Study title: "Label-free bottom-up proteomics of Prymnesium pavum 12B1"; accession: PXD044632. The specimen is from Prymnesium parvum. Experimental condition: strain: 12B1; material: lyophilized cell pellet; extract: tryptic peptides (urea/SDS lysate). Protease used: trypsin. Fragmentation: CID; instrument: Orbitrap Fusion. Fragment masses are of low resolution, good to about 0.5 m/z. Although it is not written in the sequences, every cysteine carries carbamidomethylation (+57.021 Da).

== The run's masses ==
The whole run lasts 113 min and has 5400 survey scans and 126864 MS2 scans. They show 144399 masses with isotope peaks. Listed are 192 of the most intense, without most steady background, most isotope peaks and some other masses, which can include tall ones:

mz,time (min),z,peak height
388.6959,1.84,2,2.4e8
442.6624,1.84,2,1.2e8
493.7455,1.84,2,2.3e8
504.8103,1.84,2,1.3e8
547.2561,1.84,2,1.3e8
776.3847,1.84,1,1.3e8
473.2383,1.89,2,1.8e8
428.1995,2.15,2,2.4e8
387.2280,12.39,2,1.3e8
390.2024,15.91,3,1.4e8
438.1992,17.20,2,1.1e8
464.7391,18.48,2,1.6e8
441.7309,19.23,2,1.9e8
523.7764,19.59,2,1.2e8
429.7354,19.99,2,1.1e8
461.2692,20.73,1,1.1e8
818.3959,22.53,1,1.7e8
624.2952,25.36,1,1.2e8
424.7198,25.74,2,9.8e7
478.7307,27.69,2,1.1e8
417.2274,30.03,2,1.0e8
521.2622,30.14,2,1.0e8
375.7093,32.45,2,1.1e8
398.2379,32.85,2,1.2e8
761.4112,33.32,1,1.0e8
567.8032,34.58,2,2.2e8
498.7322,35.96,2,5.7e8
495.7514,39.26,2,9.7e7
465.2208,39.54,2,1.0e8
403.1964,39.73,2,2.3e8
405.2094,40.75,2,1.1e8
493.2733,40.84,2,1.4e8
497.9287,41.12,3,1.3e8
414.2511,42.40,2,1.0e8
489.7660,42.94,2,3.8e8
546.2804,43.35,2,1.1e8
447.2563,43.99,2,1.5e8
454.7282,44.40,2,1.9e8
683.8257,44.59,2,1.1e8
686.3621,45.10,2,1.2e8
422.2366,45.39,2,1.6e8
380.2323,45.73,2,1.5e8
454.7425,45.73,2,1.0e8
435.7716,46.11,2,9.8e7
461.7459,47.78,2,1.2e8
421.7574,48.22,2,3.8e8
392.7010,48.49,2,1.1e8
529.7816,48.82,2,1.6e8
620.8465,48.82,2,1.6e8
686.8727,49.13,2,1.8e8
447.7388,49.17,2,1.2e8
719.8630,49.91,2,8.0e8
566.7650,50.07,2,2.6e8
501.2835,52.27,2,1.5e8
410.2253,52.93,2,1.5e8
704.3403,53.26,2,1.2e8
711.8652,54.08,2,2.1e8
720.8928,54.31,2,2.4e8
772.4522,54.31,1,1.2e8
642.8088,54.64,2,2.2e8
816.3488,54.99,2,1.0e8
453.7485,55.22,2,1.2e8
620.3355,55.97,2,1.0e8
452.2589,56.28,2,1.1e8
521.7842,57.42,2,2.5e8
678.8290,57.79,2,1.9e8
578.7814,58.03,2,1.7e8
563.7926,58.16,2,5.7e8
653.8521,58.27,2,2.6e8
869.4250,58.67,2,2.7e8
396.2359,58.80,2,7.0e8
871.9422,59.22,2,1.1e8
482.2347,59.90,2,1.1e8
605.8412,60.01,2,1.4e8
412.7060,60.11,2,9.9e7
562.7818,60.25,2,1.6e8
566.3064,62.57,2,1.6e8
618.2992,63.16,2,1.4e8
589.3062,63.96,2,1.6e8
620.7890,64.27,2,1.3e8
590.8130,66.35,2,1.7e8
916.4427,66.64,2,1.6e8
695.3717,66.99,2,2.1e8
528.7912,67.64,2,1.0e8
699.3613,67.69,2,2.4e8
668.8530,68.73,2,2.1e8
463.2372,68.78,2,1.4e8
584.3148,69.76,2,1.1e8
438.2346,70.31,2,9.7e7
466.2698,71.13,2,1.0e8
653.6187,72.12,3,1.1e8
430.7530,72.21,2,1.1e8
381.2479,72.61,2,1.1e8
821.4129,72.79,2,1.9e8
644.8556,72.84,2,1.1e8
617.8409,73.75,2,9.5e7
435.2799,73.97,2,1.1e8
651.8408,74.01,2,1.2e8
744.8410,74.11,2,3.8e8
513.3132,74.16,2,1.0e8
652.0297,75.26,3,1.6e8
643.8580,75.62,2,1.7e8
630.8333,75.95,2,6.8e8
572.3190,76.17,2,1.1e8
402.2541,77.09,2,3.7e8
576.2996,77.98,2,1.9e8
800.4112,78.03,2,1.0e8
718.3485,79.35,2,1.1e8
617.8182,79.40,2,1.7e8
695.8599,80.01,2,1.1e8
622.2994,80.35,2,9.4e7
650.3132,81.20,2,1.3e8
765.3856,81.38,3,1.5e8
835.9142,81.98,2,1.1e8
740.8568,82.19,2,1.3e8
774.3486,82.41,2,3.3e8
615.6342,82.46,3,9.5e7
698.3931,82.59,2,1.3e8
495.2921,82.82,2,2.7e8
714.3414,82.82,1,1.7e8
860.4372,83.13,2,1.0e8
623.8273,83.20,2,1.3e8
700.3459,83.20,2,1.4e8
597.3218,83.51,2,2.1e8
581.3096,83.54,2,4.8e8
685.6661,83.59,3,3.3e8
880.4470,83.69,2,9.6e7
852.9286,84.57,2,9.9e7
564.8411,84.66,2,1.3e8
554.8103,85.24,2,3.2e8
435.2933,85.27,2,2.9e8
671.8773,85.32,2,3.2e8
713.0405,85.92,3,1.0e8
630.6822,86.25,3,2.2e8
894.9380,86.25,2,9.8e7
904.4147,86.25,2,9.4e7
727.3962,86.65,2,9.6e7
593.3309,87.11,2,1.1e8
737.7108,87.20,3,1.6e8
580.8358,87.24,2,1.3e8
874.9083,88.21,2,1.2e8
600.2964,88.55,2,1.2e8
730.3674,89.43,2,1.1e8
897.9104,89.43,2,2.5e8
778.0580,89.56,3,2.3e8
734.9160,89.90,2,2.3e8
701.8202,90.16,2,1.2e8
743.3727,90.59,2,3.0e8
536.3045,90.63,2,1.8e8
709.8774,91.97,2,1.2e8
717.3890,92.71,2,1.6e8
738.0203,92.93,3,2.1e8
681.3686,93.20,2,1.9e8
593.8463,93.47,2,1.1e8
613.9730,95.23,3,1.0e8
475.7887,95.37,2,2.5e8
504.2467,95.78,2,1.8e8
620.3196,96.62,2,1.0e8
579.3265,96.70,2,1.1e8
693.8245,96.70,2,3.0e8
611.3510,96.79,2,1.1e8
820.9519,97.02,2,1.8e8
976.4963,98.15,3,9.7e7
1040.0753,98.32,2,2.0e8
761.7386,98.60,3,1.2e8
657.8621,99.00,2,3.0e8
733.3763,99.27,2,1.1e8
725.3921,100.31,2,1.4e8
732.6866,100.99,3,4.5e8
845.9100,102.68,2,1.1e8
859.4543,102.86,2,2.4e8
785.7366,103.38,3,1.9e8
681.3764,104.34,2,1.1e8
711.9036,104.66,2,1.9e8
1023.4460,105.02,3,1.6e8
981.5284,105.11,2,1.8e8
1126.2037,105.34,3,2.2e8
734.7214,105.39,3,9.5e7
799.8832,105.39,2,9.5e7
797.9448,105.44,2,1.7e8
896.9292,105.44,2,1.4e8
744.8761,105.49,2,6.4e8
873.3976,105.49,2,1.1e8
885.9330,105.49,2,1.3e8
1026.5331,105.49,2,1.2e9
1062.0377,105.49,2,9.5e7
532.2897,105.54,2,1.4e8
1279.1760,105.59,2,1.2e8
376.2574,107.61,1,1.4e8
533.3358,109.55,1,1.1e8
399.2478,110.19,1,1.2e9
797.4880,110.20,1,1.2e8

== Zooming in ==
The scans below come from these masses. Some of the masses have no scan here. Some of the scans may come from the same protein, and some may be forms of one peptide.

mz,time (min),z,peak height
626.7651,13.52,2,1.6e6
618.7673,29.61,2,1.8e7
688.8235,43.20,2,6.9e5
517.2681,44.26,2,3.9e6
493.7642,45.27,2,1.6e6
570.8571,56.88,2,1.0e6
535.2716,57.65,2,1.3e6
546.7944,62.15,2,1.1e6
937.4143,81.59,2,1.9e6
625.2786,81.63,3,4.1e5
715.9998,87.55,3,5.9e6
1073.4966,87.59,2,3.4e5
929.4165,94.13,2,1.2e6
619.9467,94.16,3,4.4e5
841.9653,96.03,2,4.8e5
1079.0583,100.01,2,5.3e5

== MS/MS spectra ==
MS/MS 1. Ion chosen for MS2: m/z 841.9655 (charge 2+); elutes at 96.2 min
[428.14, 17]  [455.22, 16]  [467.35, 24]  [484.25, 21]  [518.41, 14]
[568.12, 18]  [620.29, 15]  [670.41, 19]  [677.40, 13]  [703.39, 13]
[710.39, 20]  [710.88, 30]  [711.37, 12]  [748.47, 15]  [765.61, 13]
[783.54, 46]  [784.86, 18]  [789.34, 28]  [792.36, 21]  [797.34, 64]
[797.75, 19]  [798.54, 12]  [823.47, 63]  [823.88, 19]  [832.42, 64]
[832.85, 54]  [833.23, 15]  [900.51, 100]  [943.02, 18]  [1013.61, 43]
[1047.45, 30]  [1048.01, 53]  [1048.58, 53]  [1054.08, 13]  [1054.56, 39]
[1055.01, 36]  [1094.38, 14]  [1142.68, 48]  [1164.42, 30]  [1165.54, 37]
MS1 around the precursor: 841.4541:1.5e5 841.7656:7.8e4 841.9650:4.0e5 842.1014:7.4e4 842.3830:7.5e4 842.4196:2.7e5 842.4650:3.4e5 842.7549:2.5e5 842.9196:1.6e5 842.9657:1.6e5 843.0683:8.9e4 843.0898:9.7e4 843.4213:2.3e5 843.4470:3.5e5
Leading candidate: AVAVSIELPIDAASAGAK, probability 60%
Matched peaks:
ion	m/z
y10	900.51
y11	1013.61
y12	1142.68
b5	428.14
b7	670.41
b8	783.54
b8-H2O	765.61
p-H2O++	832.85

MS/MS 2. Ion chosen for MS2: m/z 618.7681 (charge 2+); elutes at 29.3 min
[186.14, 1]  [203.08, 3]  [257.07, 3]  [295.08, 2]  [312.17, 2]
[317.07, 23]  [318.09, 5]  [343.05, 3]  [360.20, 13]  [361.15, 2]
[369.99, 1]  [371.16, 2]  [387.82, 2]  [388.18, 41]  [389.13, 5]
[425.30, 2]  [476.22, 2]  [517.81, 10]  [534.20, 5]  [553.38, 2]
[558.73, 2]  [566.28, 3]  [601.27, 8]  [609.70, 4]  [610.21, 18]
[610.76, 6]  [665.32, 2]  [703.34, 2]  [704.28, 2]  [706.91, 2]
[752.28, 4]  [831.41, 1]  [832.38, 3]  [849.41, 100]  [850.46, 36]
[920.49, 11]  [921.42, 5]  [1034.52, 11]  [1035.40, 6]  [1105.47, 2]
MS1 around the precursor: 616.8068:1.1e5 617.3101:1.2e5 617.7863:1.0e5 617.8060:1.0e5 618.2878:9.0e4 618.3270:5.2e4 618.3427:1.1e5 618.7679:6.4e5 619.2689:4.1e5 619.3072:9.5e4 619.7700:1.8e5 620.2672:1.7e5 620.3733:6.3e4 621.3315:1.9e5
Leading candidate: MANAPSMSEGNK, probability 99%
Matched peaks:
ion	m/z
y5	534.20
y7	752.28
y8	849.41
y8++	425.30
y9	920.49
y10	1034.52
y10++	517.81
y11++	553.38
b2	203.08
b3	317.07
b4	388.18
b7	703.34
y8-H2O	831.41
y8-NH3	832.38
b4-NH3	371.16
a4	360.20
p-H2O++	609.70
b4 isotope	389.13
y8 isotope	850.46
y9 isotope	921.42
y10 isotope	1035.40

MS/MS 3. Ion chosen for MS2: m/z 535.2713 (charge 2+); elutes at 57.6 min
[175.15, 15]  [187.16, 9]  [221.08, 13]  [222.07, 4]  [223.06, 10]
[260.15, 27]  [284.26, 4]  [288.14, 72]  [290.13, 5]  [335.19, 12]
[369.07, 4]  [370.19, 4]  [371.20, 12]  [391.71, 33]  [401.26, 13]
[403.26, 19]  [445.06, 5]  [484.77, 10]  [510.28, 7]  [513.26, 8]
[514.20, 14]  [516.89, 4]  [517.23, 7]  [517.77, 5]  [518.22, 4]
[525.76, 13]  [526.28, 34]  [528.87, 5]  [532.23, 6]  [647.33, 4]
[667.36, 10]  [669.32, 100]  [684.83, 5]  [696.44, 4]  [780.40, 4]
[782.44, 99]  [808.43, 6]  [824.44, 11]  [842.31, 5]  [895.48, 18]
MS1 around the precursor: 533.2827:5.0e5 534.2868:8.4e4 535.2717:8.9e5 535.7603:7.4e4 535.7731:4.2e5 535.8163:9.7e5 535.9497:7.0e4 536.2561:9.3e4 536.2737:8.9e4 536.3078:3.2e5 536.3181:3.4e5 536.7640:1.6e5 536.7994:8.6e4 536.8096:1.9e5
Leading candidate: TWLHEIDR, probability 99%
Matched peaks:
ion	m/z
y1	175.15
y2	290.13
y3	403.26
y4	532.23
y5	669.32
y5++	335.19
y6	782.44
y6++	391.71
y7++	484.77
b2	288.14
b3	401.26
b5	667.36
b6	780.40
b7	895.48
y4-H2O	514.20
a2	260.15
a4	510.28
p-H2O++	526.28

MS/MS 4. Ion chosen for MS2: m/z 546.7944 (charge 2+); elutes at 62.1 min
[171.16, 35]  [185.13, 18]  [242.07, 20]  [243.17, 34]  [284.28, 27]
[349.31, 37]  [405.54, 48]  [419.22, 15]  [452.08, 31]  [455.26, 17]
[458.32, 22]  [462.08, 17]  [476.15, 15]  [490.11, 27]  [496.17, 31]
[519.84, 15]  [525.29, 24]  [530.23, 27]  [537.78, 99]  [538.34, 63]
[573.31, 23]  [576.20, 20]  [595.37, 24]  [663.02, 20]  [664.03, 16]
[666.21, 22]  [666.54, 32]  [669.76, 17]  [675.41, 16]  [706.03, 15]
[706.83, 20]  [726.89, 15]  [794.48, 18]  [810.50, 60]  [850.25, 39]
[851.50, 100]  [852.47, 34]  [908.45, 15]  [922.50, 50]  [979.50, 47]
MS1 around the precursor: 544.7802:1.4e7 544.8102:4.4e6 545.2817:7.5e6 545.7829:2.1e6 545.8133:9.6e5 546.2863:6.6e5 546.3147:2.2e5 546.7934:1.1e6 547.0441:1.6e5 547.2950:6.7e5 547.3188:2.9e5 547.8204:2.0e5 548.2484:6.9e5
Leading candidate: IGAGQAVFMAK, probability 99%
Matched peaks:
ion	m/z
y3	349.31
y4	496.17
y5	595.37
y6	666.54
y7	794.48
y8	851.50
y9	922.50
y9++	462.08
y10	979.50
b2	171.16
b3	242.07
p-H2O++	537.78
y8 isotope	852.47

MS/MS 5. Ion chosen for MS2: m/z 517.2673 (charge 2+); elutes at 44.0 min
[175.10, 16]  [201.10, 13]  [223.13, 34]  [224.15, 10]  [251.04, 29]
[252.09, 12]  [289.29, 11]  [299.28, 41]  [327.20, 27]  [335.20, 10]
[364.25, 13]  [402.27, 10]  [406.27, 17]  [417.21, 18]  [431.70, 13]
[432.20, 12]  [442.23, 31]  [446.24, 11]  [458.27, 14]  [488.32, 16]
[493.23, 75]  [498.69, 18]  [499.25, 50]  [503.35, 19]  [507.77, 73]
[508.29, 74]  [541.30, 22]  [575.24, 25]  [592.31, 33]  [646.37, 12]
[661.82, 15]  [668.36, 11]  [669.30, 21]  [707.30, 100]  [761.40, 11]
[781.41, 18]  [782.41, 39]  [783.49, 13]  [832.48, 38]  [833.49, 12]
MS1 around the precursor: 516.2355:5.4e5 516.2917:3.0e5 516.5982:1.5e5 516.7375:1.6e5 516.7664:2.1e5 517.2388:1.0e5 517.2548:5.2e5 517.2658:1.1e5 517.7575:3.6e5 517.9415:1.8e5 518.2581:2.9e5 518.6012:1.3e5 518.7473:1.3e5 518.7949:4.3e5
Leading candidate: LSADASAELR isolated at M+1, probability 99%
Matched peaks:
ion	m/z
y1	175.10
y3	417.21
y4	488.32
y5	575.24
y6	646.37
y7	761.40
y8	832.48
b2	201.10
b5	458.27
p-H2O++	507.77
y8 isotope	833.49

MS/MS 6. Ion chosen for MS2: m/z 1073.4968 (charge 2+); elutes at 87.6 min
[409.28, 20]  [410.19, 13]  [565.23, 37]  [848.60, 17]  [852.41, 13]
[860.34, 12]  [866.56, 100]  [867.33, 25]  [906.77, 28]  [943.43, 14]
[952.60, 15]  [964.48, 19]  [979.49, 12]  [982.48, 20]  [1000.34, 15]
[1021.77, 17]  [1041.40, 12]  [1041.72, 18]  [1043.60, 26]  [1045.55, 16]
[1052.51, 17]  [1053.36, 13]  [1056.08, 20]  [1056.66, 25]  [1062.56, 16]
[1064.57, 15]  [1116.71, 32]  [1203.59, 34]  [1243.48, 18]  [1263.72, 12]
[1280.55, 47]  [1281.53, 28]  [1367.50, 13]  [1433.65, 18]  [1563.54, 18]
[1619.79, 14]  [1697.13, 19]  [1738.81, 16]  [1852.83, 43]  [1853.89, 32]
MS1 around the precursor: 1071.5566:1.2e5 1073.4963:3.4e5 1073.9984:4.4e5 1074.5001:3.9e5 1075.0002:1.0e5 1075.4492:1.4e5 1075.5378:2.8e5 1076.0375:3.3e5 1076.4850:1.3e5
Leading candidate: FADDTYTESHISTIGVDFK, probability 99%
Matched peaks:
ion	m/z
y3	409.28
y5	565.23
y8	866.56
y9	979.49
y10	1116.71
y11	1203.59
y13	1433.65
y17++	964.48
b8	943.43
b11	1280.55
b12	1367.50
b17	1852.83
y8-H2O	848.60
b14-H2O	1563.54
y18++ or b18++	1000.34
p-H2O++	1064.57
b11 isotope	1281.53
b17 isotope	1853.89

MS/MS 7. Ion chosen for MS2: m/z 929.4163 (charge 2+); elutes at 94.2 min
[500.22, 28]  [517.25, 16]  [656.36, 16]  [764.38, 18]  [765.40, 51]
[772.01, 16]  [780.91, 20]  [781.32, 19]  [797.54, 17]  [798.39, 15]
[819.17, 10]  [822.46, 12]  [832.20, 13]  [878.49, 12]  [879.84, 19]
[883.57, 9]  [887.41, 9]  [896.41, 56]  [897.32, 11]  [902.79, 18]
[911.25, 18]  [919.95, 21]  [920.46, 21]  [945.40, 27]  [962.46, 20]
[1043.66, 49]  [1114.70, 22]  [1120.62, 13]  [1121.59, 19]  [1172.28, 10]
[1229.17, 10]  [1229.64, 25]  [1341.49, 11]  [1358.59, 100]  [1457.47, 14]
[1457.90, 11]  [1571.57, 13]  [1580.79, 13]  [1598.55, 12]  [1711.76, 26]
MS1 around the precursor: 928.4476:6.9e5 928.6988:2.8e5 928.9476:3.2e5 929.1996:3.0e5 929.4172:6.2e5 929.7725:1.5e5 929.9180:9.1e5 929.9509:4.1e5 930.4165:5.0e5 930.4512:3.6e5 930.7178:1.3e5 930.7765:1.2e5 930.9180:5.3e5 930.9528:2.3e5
Leading candidate: NATNVEDAFMTM[+15.9949]AGEIK, probability 95%
Matched peaks:
ion	m/z
y5	517.25
y7	765.40
y8	896.41
y9	1043.66
y11	1229.64
y12	1358.59
b5	500.22
b9	962.46
b12	1341.49
b15	1598.55
b16	1711.76
y8-H2O	878.49
b9-NH3	945.40
p-H2O++	920.46
y8 isotope	897.32

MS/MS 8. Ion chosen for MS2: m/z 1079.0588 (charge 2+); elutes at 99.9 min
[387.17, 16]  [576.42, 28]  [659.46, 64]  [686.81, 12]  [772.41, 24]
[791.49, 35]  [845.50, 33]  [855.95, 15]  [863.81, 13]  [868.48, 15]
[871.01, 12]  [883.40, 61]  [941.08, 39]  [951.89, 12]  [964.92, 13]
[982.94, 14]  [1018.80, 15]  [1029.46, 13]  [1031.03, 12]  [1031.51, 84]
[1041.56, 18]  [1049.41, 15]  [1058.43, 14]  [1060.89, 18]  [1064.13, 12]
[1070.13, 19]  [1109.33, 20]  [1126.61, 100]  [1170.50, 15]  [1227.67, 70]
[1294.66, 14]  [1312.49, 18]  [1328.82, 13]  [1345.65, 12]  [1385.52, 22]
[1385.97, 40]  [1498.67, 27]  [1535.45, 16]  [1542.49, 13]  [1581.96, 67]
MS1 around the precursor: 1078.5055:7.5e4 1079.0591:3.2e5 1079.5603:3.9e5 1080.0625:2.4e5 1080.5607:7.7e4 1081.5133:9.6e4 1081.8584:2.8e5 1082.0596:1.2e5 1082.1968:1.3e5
Leading candidate: FEDPSPVGTTPALSVGLSGGLR, probability 90%
Matched peaks:
ion	m/z
y7	659.46
y9	845.50
y11	1029.46
y12	1126.61
y13	1227.67
y14	1328.82
y15	1385.97
y17	1581.96
y17++	791.49
y19++	883.40
y20++	941.08
b5	576.42
b7	772.41
b10	1031.51
b13	1312.49
b15	1498.67
b13-H2O	1294.66
p-H2O++	1070.13

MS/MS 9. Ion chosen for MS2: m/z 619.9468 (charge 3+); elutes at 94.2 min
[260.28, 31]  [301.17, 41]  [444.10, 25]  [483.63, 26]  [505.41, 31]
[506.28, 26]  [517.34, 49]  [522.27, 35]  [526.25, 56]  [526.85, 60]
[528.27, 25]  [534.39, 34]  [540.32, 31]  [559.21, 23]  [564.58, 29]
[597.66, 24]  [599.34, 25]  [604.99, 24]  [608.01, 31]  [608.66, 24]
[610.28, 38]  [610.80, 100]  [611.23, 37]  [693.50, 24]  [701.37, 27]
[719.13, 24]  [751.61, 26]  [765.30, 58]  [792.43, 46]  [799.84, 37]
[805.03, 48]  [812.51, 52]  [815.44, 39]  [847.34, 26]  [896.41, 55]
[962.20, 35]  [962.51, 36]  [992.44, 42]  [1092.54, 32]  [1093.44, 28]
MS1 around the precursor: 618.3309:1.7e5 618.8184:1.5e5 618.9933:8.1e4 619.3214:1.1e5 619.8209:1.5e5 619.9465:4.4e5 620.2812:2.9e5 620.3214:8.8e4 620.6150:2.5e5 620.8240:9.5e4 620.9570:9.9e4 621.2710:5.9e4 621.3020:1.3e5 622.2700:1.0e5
The same neutral mass as scan 7, in a different charge state and at about the same time. Recurring here: that scan's b9, y5, y7 and y8.
Leading candidate: NATNVEDAFMTM[+15.9949]AGEIK, probability 90%
Matched peaks:
ion	m/z
y2	260.28
y5	517.34
y7	765.30
y8	896.41
y9++	522.27
b8	815.44
b9	962.51
b11++	597.66
b15++	799.84
b16-H2O++	847.34

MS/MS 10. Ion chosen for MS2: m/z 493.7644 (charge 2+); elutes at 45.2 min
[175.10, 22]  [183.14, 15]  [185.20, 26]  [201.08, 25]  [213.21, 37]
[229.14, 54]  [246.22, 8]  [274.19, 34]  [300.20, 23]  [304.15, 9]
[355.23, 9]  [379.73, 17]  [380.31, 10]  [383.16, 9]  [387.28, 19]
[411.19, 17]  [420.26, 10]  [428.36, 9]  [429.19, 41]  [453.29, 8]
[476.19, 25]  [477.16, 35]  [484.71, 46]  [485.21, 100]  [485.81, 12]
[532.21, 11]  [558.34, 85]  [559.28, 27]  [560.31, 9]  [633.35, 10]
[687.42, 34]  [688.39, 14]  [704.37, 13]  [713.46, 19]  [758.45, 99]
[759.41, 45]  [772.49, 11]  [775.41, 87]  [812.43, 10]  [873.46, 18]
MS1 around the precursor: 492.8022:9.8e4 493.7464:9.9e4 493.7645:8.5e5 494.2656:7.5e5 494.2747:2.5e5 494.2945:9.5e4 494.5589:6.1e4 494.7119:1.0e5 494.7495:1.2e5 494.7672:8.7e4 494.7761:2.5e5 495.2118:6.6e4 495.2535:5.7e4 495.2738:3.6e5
Leading candidate: LDAEGNLVR, probability 99%
Matched peaks:
ion	m/z
y1	175.10
y2	274.19
y3	387.28
y5	558.34
y6	687.42
y7	758.45
y7++	379.73
y8	873.46
b2	229.14
b3	300.20
b4	429.19
b7	713.46
b8	812.43
b4-H2O	411.19
a2	201.08
p-H2O++	485.21
y5 isotope	559.28
y6 isotope	688.39
y7 isotope	759.41

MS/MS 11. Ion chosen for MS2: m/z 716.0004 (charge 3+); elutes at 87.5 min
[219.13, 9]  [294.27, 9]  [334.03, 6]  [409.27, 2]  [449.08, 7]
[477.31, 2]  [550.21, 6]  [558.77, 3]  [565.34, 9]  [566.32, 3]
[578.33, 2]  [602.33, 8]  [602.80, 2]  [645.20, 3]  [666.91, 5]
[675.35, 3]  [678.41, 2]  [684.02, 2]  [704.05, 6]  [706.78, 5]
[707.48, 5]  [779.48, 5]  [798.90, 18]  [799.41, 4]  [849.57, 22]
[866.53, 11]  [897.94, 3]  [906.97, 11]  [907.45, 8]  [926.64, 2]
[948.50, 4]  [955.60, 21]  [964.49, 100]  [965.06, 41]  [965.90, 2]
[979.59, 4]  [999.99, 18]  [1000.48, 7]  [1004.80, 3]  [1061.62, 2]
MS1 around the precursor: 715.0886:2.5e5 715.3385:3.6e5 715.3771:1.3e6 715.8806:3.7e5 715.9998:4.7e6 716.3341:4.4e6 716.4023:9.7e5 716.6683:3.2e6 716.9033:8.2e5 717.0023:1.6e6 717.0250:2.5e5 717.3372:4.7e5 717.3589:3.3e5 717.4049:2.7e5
Same neutral mass as scan 6, in a different charge state and at about the same time. Recurring here: scan 6's y3, y5, y8, y9 and y17++.
Leading candidate: FADDTYTESHISTIGVDFK, probability 99%
Matched peaks:
ion	m/z
y2	294.27
y3	409.27
y5	565.34
y6	678.41
y7	779.48
y8	866.53
y9	979.59
y10++	558.77
y11++	602.33
y12++	666.91
y14++	798.90
y15++	849.57
y16++	906.97
y17++	964.49
y18++	999.99
b2	219.13
b3	334.03
b4	449.08
b5	550.21
y16-H2O++	897.94
y17-H2O++	955.60
b12-H2O++	675.35
y5 isotope	566.32

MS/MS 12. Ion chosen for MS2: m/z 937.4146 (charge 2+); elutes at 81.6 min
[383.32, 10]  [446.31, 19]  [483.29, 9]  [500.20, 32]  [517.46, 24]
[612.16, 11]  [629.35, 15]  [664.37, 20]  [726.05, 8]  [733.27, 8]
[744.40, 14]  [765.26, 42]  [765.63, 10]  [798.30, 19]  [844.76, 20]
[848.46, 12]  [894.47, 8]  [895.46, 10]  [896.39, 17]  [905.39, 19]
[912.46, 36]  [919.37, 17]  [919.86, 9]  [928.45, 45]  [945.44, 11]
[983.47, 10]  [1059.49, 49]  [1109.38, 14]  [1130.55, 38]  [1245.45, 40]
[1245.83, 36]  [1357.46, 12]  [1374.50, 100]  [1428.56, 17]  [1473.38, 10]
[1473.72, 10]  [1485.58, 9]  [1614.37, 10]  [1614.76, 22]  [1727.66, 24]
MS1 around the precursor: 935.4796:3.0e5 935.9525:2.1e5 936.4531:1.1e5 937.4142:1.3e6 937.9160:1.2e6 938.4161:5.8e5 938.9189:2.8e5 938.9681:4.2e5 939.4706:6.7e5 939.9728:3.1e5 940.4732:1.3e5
Compared with scan 9, the neutral mass is about 16.00 Da heavier. Shared peaks include that scan's y5 and y7. Shifted by that mass: scan 9's y8 to 912.46.
Leading candidate: NATNVEDAFM[+15.9949]TM[+15.9949]AGEIK, probability 99%
Matched peaks:
ion	m/z
y4	446.31
y5	517.46
y6	664.37
y7	765.26
y8	912.46
y9	1059.49
y10	1130.55
y11	1245.45
y12	1374.50
y13	1473.72
y15++	844.76
b5	500.20
b6	629.35
b7	744.40
b10	1109.38
b12	1357.46
b13	1428.56
b14	1485.58
b15	1614.76
b16	1727.66
y8-H2O	894.47
y8-NH3	895.46
b4-H2O	383.32
b5-NH3	483.29
b6-NH3	612.16
b8-NH3	798.30
b9-NH3	945.44
p-H2O++	928.45

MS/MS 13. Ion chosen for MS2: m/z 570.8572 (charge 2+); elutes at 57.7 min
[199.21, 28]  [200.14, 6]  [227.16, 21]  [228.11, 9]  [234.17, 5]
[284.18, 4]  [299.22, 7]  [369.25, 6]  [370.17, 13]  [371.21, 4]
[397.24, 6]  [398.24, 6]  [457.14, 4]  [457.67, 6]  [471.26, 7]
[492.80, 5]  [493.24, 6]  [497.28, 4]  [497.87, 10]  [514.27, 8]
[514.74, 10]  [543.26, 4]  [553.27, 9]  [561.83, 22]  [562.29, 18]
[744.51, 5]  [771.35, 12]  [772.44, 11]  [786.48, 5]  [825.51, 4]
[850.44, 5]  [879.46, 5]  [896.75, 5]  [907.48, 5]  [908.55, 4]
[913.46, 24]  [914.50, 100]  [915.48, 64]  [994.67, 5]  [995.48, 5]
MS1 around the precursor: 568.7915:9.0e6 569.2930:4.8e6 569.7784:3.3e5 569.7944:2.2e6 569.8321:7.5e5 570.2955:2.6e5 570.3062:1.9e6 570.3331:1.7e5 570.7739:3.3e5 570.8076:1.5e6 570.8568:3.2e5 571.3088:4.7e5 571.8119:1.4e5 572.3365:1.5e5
Leading candidate: none found

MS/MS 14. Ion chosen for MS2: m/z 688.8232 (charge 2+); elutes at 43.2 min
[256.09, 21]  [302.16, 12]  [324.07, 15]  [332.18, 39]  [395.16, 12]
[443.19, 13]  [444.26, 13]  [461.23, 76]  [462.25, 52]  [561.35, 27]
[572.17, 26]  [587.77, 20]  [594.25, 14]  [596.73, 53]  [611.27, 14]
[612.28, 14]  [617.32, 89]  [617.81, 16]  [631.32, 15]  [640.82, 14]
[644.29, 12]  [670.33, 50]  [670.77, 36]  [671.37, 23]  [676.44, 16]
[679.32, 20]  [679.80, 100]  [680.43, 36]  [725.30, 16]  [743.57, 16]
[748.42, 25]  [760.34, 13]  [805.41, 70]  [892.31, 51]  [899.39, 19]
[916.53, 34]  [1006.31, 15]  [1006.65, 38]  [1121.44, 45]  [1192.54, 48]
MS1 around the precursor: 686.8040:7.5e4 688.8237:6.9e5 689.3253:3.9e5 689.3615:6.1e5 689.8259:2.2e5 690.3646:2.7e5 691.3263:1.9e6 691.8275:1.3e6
Leading candidate: ALADNSGMGVEAGGK, probability 99%
Matched peaks:
ion	m/z
y4	332.18
y5	461.23
y7	617.32
y8	748.42
y9	805.41
y10	892.31
y11	1006.65
y12	1121.44
y12++	561.35
y13	1192.54
y13++	596.73
b3	256.09
b6	572.17
b8	760.34
b10	916.53
y5-H2O	443.19
y5-NH3	444.26
b7-H2O	611.27
b7-NH3	612.28
b10-NH3	899.39
p-H2O++	679.80

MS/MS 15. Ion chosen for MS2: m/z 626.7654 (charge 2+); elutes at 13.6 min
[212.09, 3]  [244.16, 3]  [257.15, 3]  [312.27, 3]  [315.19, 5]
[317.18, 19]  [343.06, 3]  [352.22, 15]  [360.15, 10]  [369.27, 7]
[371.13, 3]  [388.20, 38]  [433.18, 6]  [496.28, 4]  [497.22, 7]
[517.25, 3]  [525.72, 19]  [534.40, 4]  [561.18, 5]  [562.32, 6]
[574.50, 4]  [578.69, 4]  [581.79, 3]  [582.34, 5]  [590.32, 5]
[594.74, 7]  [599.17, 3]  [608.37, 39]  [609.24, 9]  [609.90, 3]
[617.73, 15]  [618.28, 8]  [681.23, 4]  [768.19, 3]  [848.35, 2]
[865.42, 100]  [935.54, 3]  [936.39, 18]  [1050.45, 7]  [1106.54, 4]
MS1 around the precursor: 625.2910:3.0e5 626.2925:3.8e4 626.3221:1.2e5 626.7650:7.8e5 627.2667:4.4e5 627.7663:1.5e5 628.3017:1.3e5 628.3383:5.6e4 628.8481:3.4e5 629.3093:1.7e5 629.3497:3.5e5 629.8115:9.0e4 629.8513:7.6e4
Against scan 2, the neutral mass is about 15.99 Da heavier. Shared peaks include scan 2's b3, b4 and y5. Moved by the same mass, divided by the ion's charge: that scan's y8 to 865.42, y8++ to 433.18, y9 to 936.39, y10 to 1050.45, y10++ to 525.72.
Leading candidate: MANAPSM[+15.9949]SEGNK, probability 99%
Matched peaks:
ion	m/z
y5	534.40
y6	681.23
y8	865.42
y8++	433.18
y9	936.39
y10	1050.45
y10++	525.72
y11++	561.18
b3	317.18
b4	388.20
b11	1106.54
y2-NH3	244.16
y5-NH3	517.25
y8-NH3	848.35
b4-NH3	371.13
a4	360.15
p-H2O++	617.73

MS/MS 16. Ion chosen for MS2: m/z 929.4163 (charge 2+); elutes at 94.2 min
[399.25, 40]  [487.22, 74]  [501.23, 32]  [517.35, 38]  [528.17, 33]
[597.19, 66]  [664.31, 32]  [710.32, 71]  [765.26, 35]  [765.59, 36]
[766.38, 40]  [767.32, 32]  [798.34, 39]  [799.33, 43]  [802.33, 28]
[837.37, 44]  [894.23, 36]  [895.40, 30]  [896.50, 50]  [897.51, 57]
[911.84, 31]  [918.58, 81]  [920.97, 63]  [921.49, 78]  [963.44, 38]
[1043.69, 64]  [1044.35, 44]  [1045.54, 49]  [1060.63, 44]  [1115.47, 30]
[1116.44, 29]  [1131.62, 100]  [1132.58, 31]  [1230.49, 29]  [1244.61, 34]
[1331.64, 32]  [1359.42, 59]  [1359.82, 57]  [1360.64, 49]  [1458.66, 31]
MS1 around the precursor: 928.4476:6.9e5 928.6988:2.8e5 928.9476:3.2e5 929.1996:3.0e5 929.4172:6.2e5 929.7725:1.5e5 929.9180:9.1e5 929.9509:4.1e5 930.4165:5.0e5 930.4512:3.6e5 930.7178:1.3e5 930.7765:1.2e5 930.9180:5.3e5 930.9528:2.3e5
The same precursor as scan 7 and at about the same time. The peaks in common include scan 7's y5, y7, y8 and y9.
Leading candidate: NATNVEDAFMTM[+15.9949]AGEIK, probability 90%
Matched peaks:
ion	m/z
y5	517.35
y6	664.31
y7	765.59
y8	896.50
y9	1043.69

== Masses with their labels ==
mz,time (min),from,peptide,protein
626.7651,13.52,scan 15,MANAPSM[+15.9949]SEGNK,Uncharacterized protein (A0AB34IKP1)
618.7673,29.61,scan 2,MANAPSMSEGNK,Uncharacterized protein (A0AB34IKP1)
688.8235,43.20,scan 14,ALADNSGMGVEAGGK,Gamma-butyrobetaine hydroxylase-like N-terminal domain-containing protein (A0AB34IM76)
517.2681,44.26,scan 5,LSADASAELR isolated at M+1,Gamma-butyrobetaine hydroxylase-like N-terminal domain-containing protein (A0AB34IM76)
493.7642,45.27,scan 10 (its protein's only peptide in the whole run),LDAEGNLVR,L-type lectin-like domain-containing protein (A0AB34JZY5) (rests on one peptide)
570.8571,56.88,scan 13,unknown,-
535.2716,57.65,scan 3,TWLHEIDR,Uncharacterized protein (A0AB34IKP1)
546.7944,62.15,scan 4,IGAGQAVFMAK,(S)-ureidoglycine aminohydrolase cupin domain-containing protein (A0AB34JED3)
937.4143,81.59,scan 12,NATNVEDAFM[+15.9949]TM[+15.9949]AGEIK,Uncharacterized protein (A0AB34IKP1)
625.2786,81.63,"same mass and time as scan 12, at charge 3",NATNVEDAFM[+15.9949]TM[+15.9949]AGEIK,Uncharacterized protein (A0AB34IKP1)
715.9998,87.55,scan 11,FADDTYTESHISTIGVDFK,Uncharacterized protein (A0AB34IKP1)
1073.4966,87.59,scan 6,FADDTYTESHISTIGVDFK,Uncharacterized protein (A0AB34IKP1)
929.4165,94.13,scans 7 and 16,NATNVEDAFMTM[+15.9949]AGEIK,Uncharacterized protein (A0AB34IKP1)
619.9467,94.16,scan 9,NATNVEDAFMTM[+15.9949]AGEIK,Uncharacterized protein (A0AB34IKP1)
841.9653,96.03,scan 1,AVAVSIELPIDAASAGAK (uncertain),"Gamma-butyrobetaine hydroxylase-like N-terminal domain-containing protein (A0AB34IM76), if the peptide is right"
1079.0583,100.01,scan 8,FEDPSPVGTTPALSVGLSGGLR,(S)-ureidoglycine aminohydrolase cupin domain-containing protein (A0AB34JED3)

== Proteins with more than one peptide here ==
- Scans 2, 3, 6, 7, 9, 11, 12, 15 and 16: 4 peptides of Uncharacterized protein (AB1Y20_011051, A0AB34IKP1). These scans cover residues 64-82, 137-144, 190-206 and 209-220 of its 238 residues.
- Scans 4 and 8: 2 peptides of (S)-ureidoglycine aminohydrolase cupin domain-containing protein (AB1Y20_003278, A0AB34JED3). These scans cover residues 77-87 and 206-227 of its 303 residues.
- Scans 5 and 14: 2 peptides of Gamma-butyrobetaine hydroxylase-like N-terminal domain-containing protein (AB1Y20_012948, A0AB34IM76). These scans cover residues 155-169 and 368-377 of its 560 residues. Scan 1 may belong here too.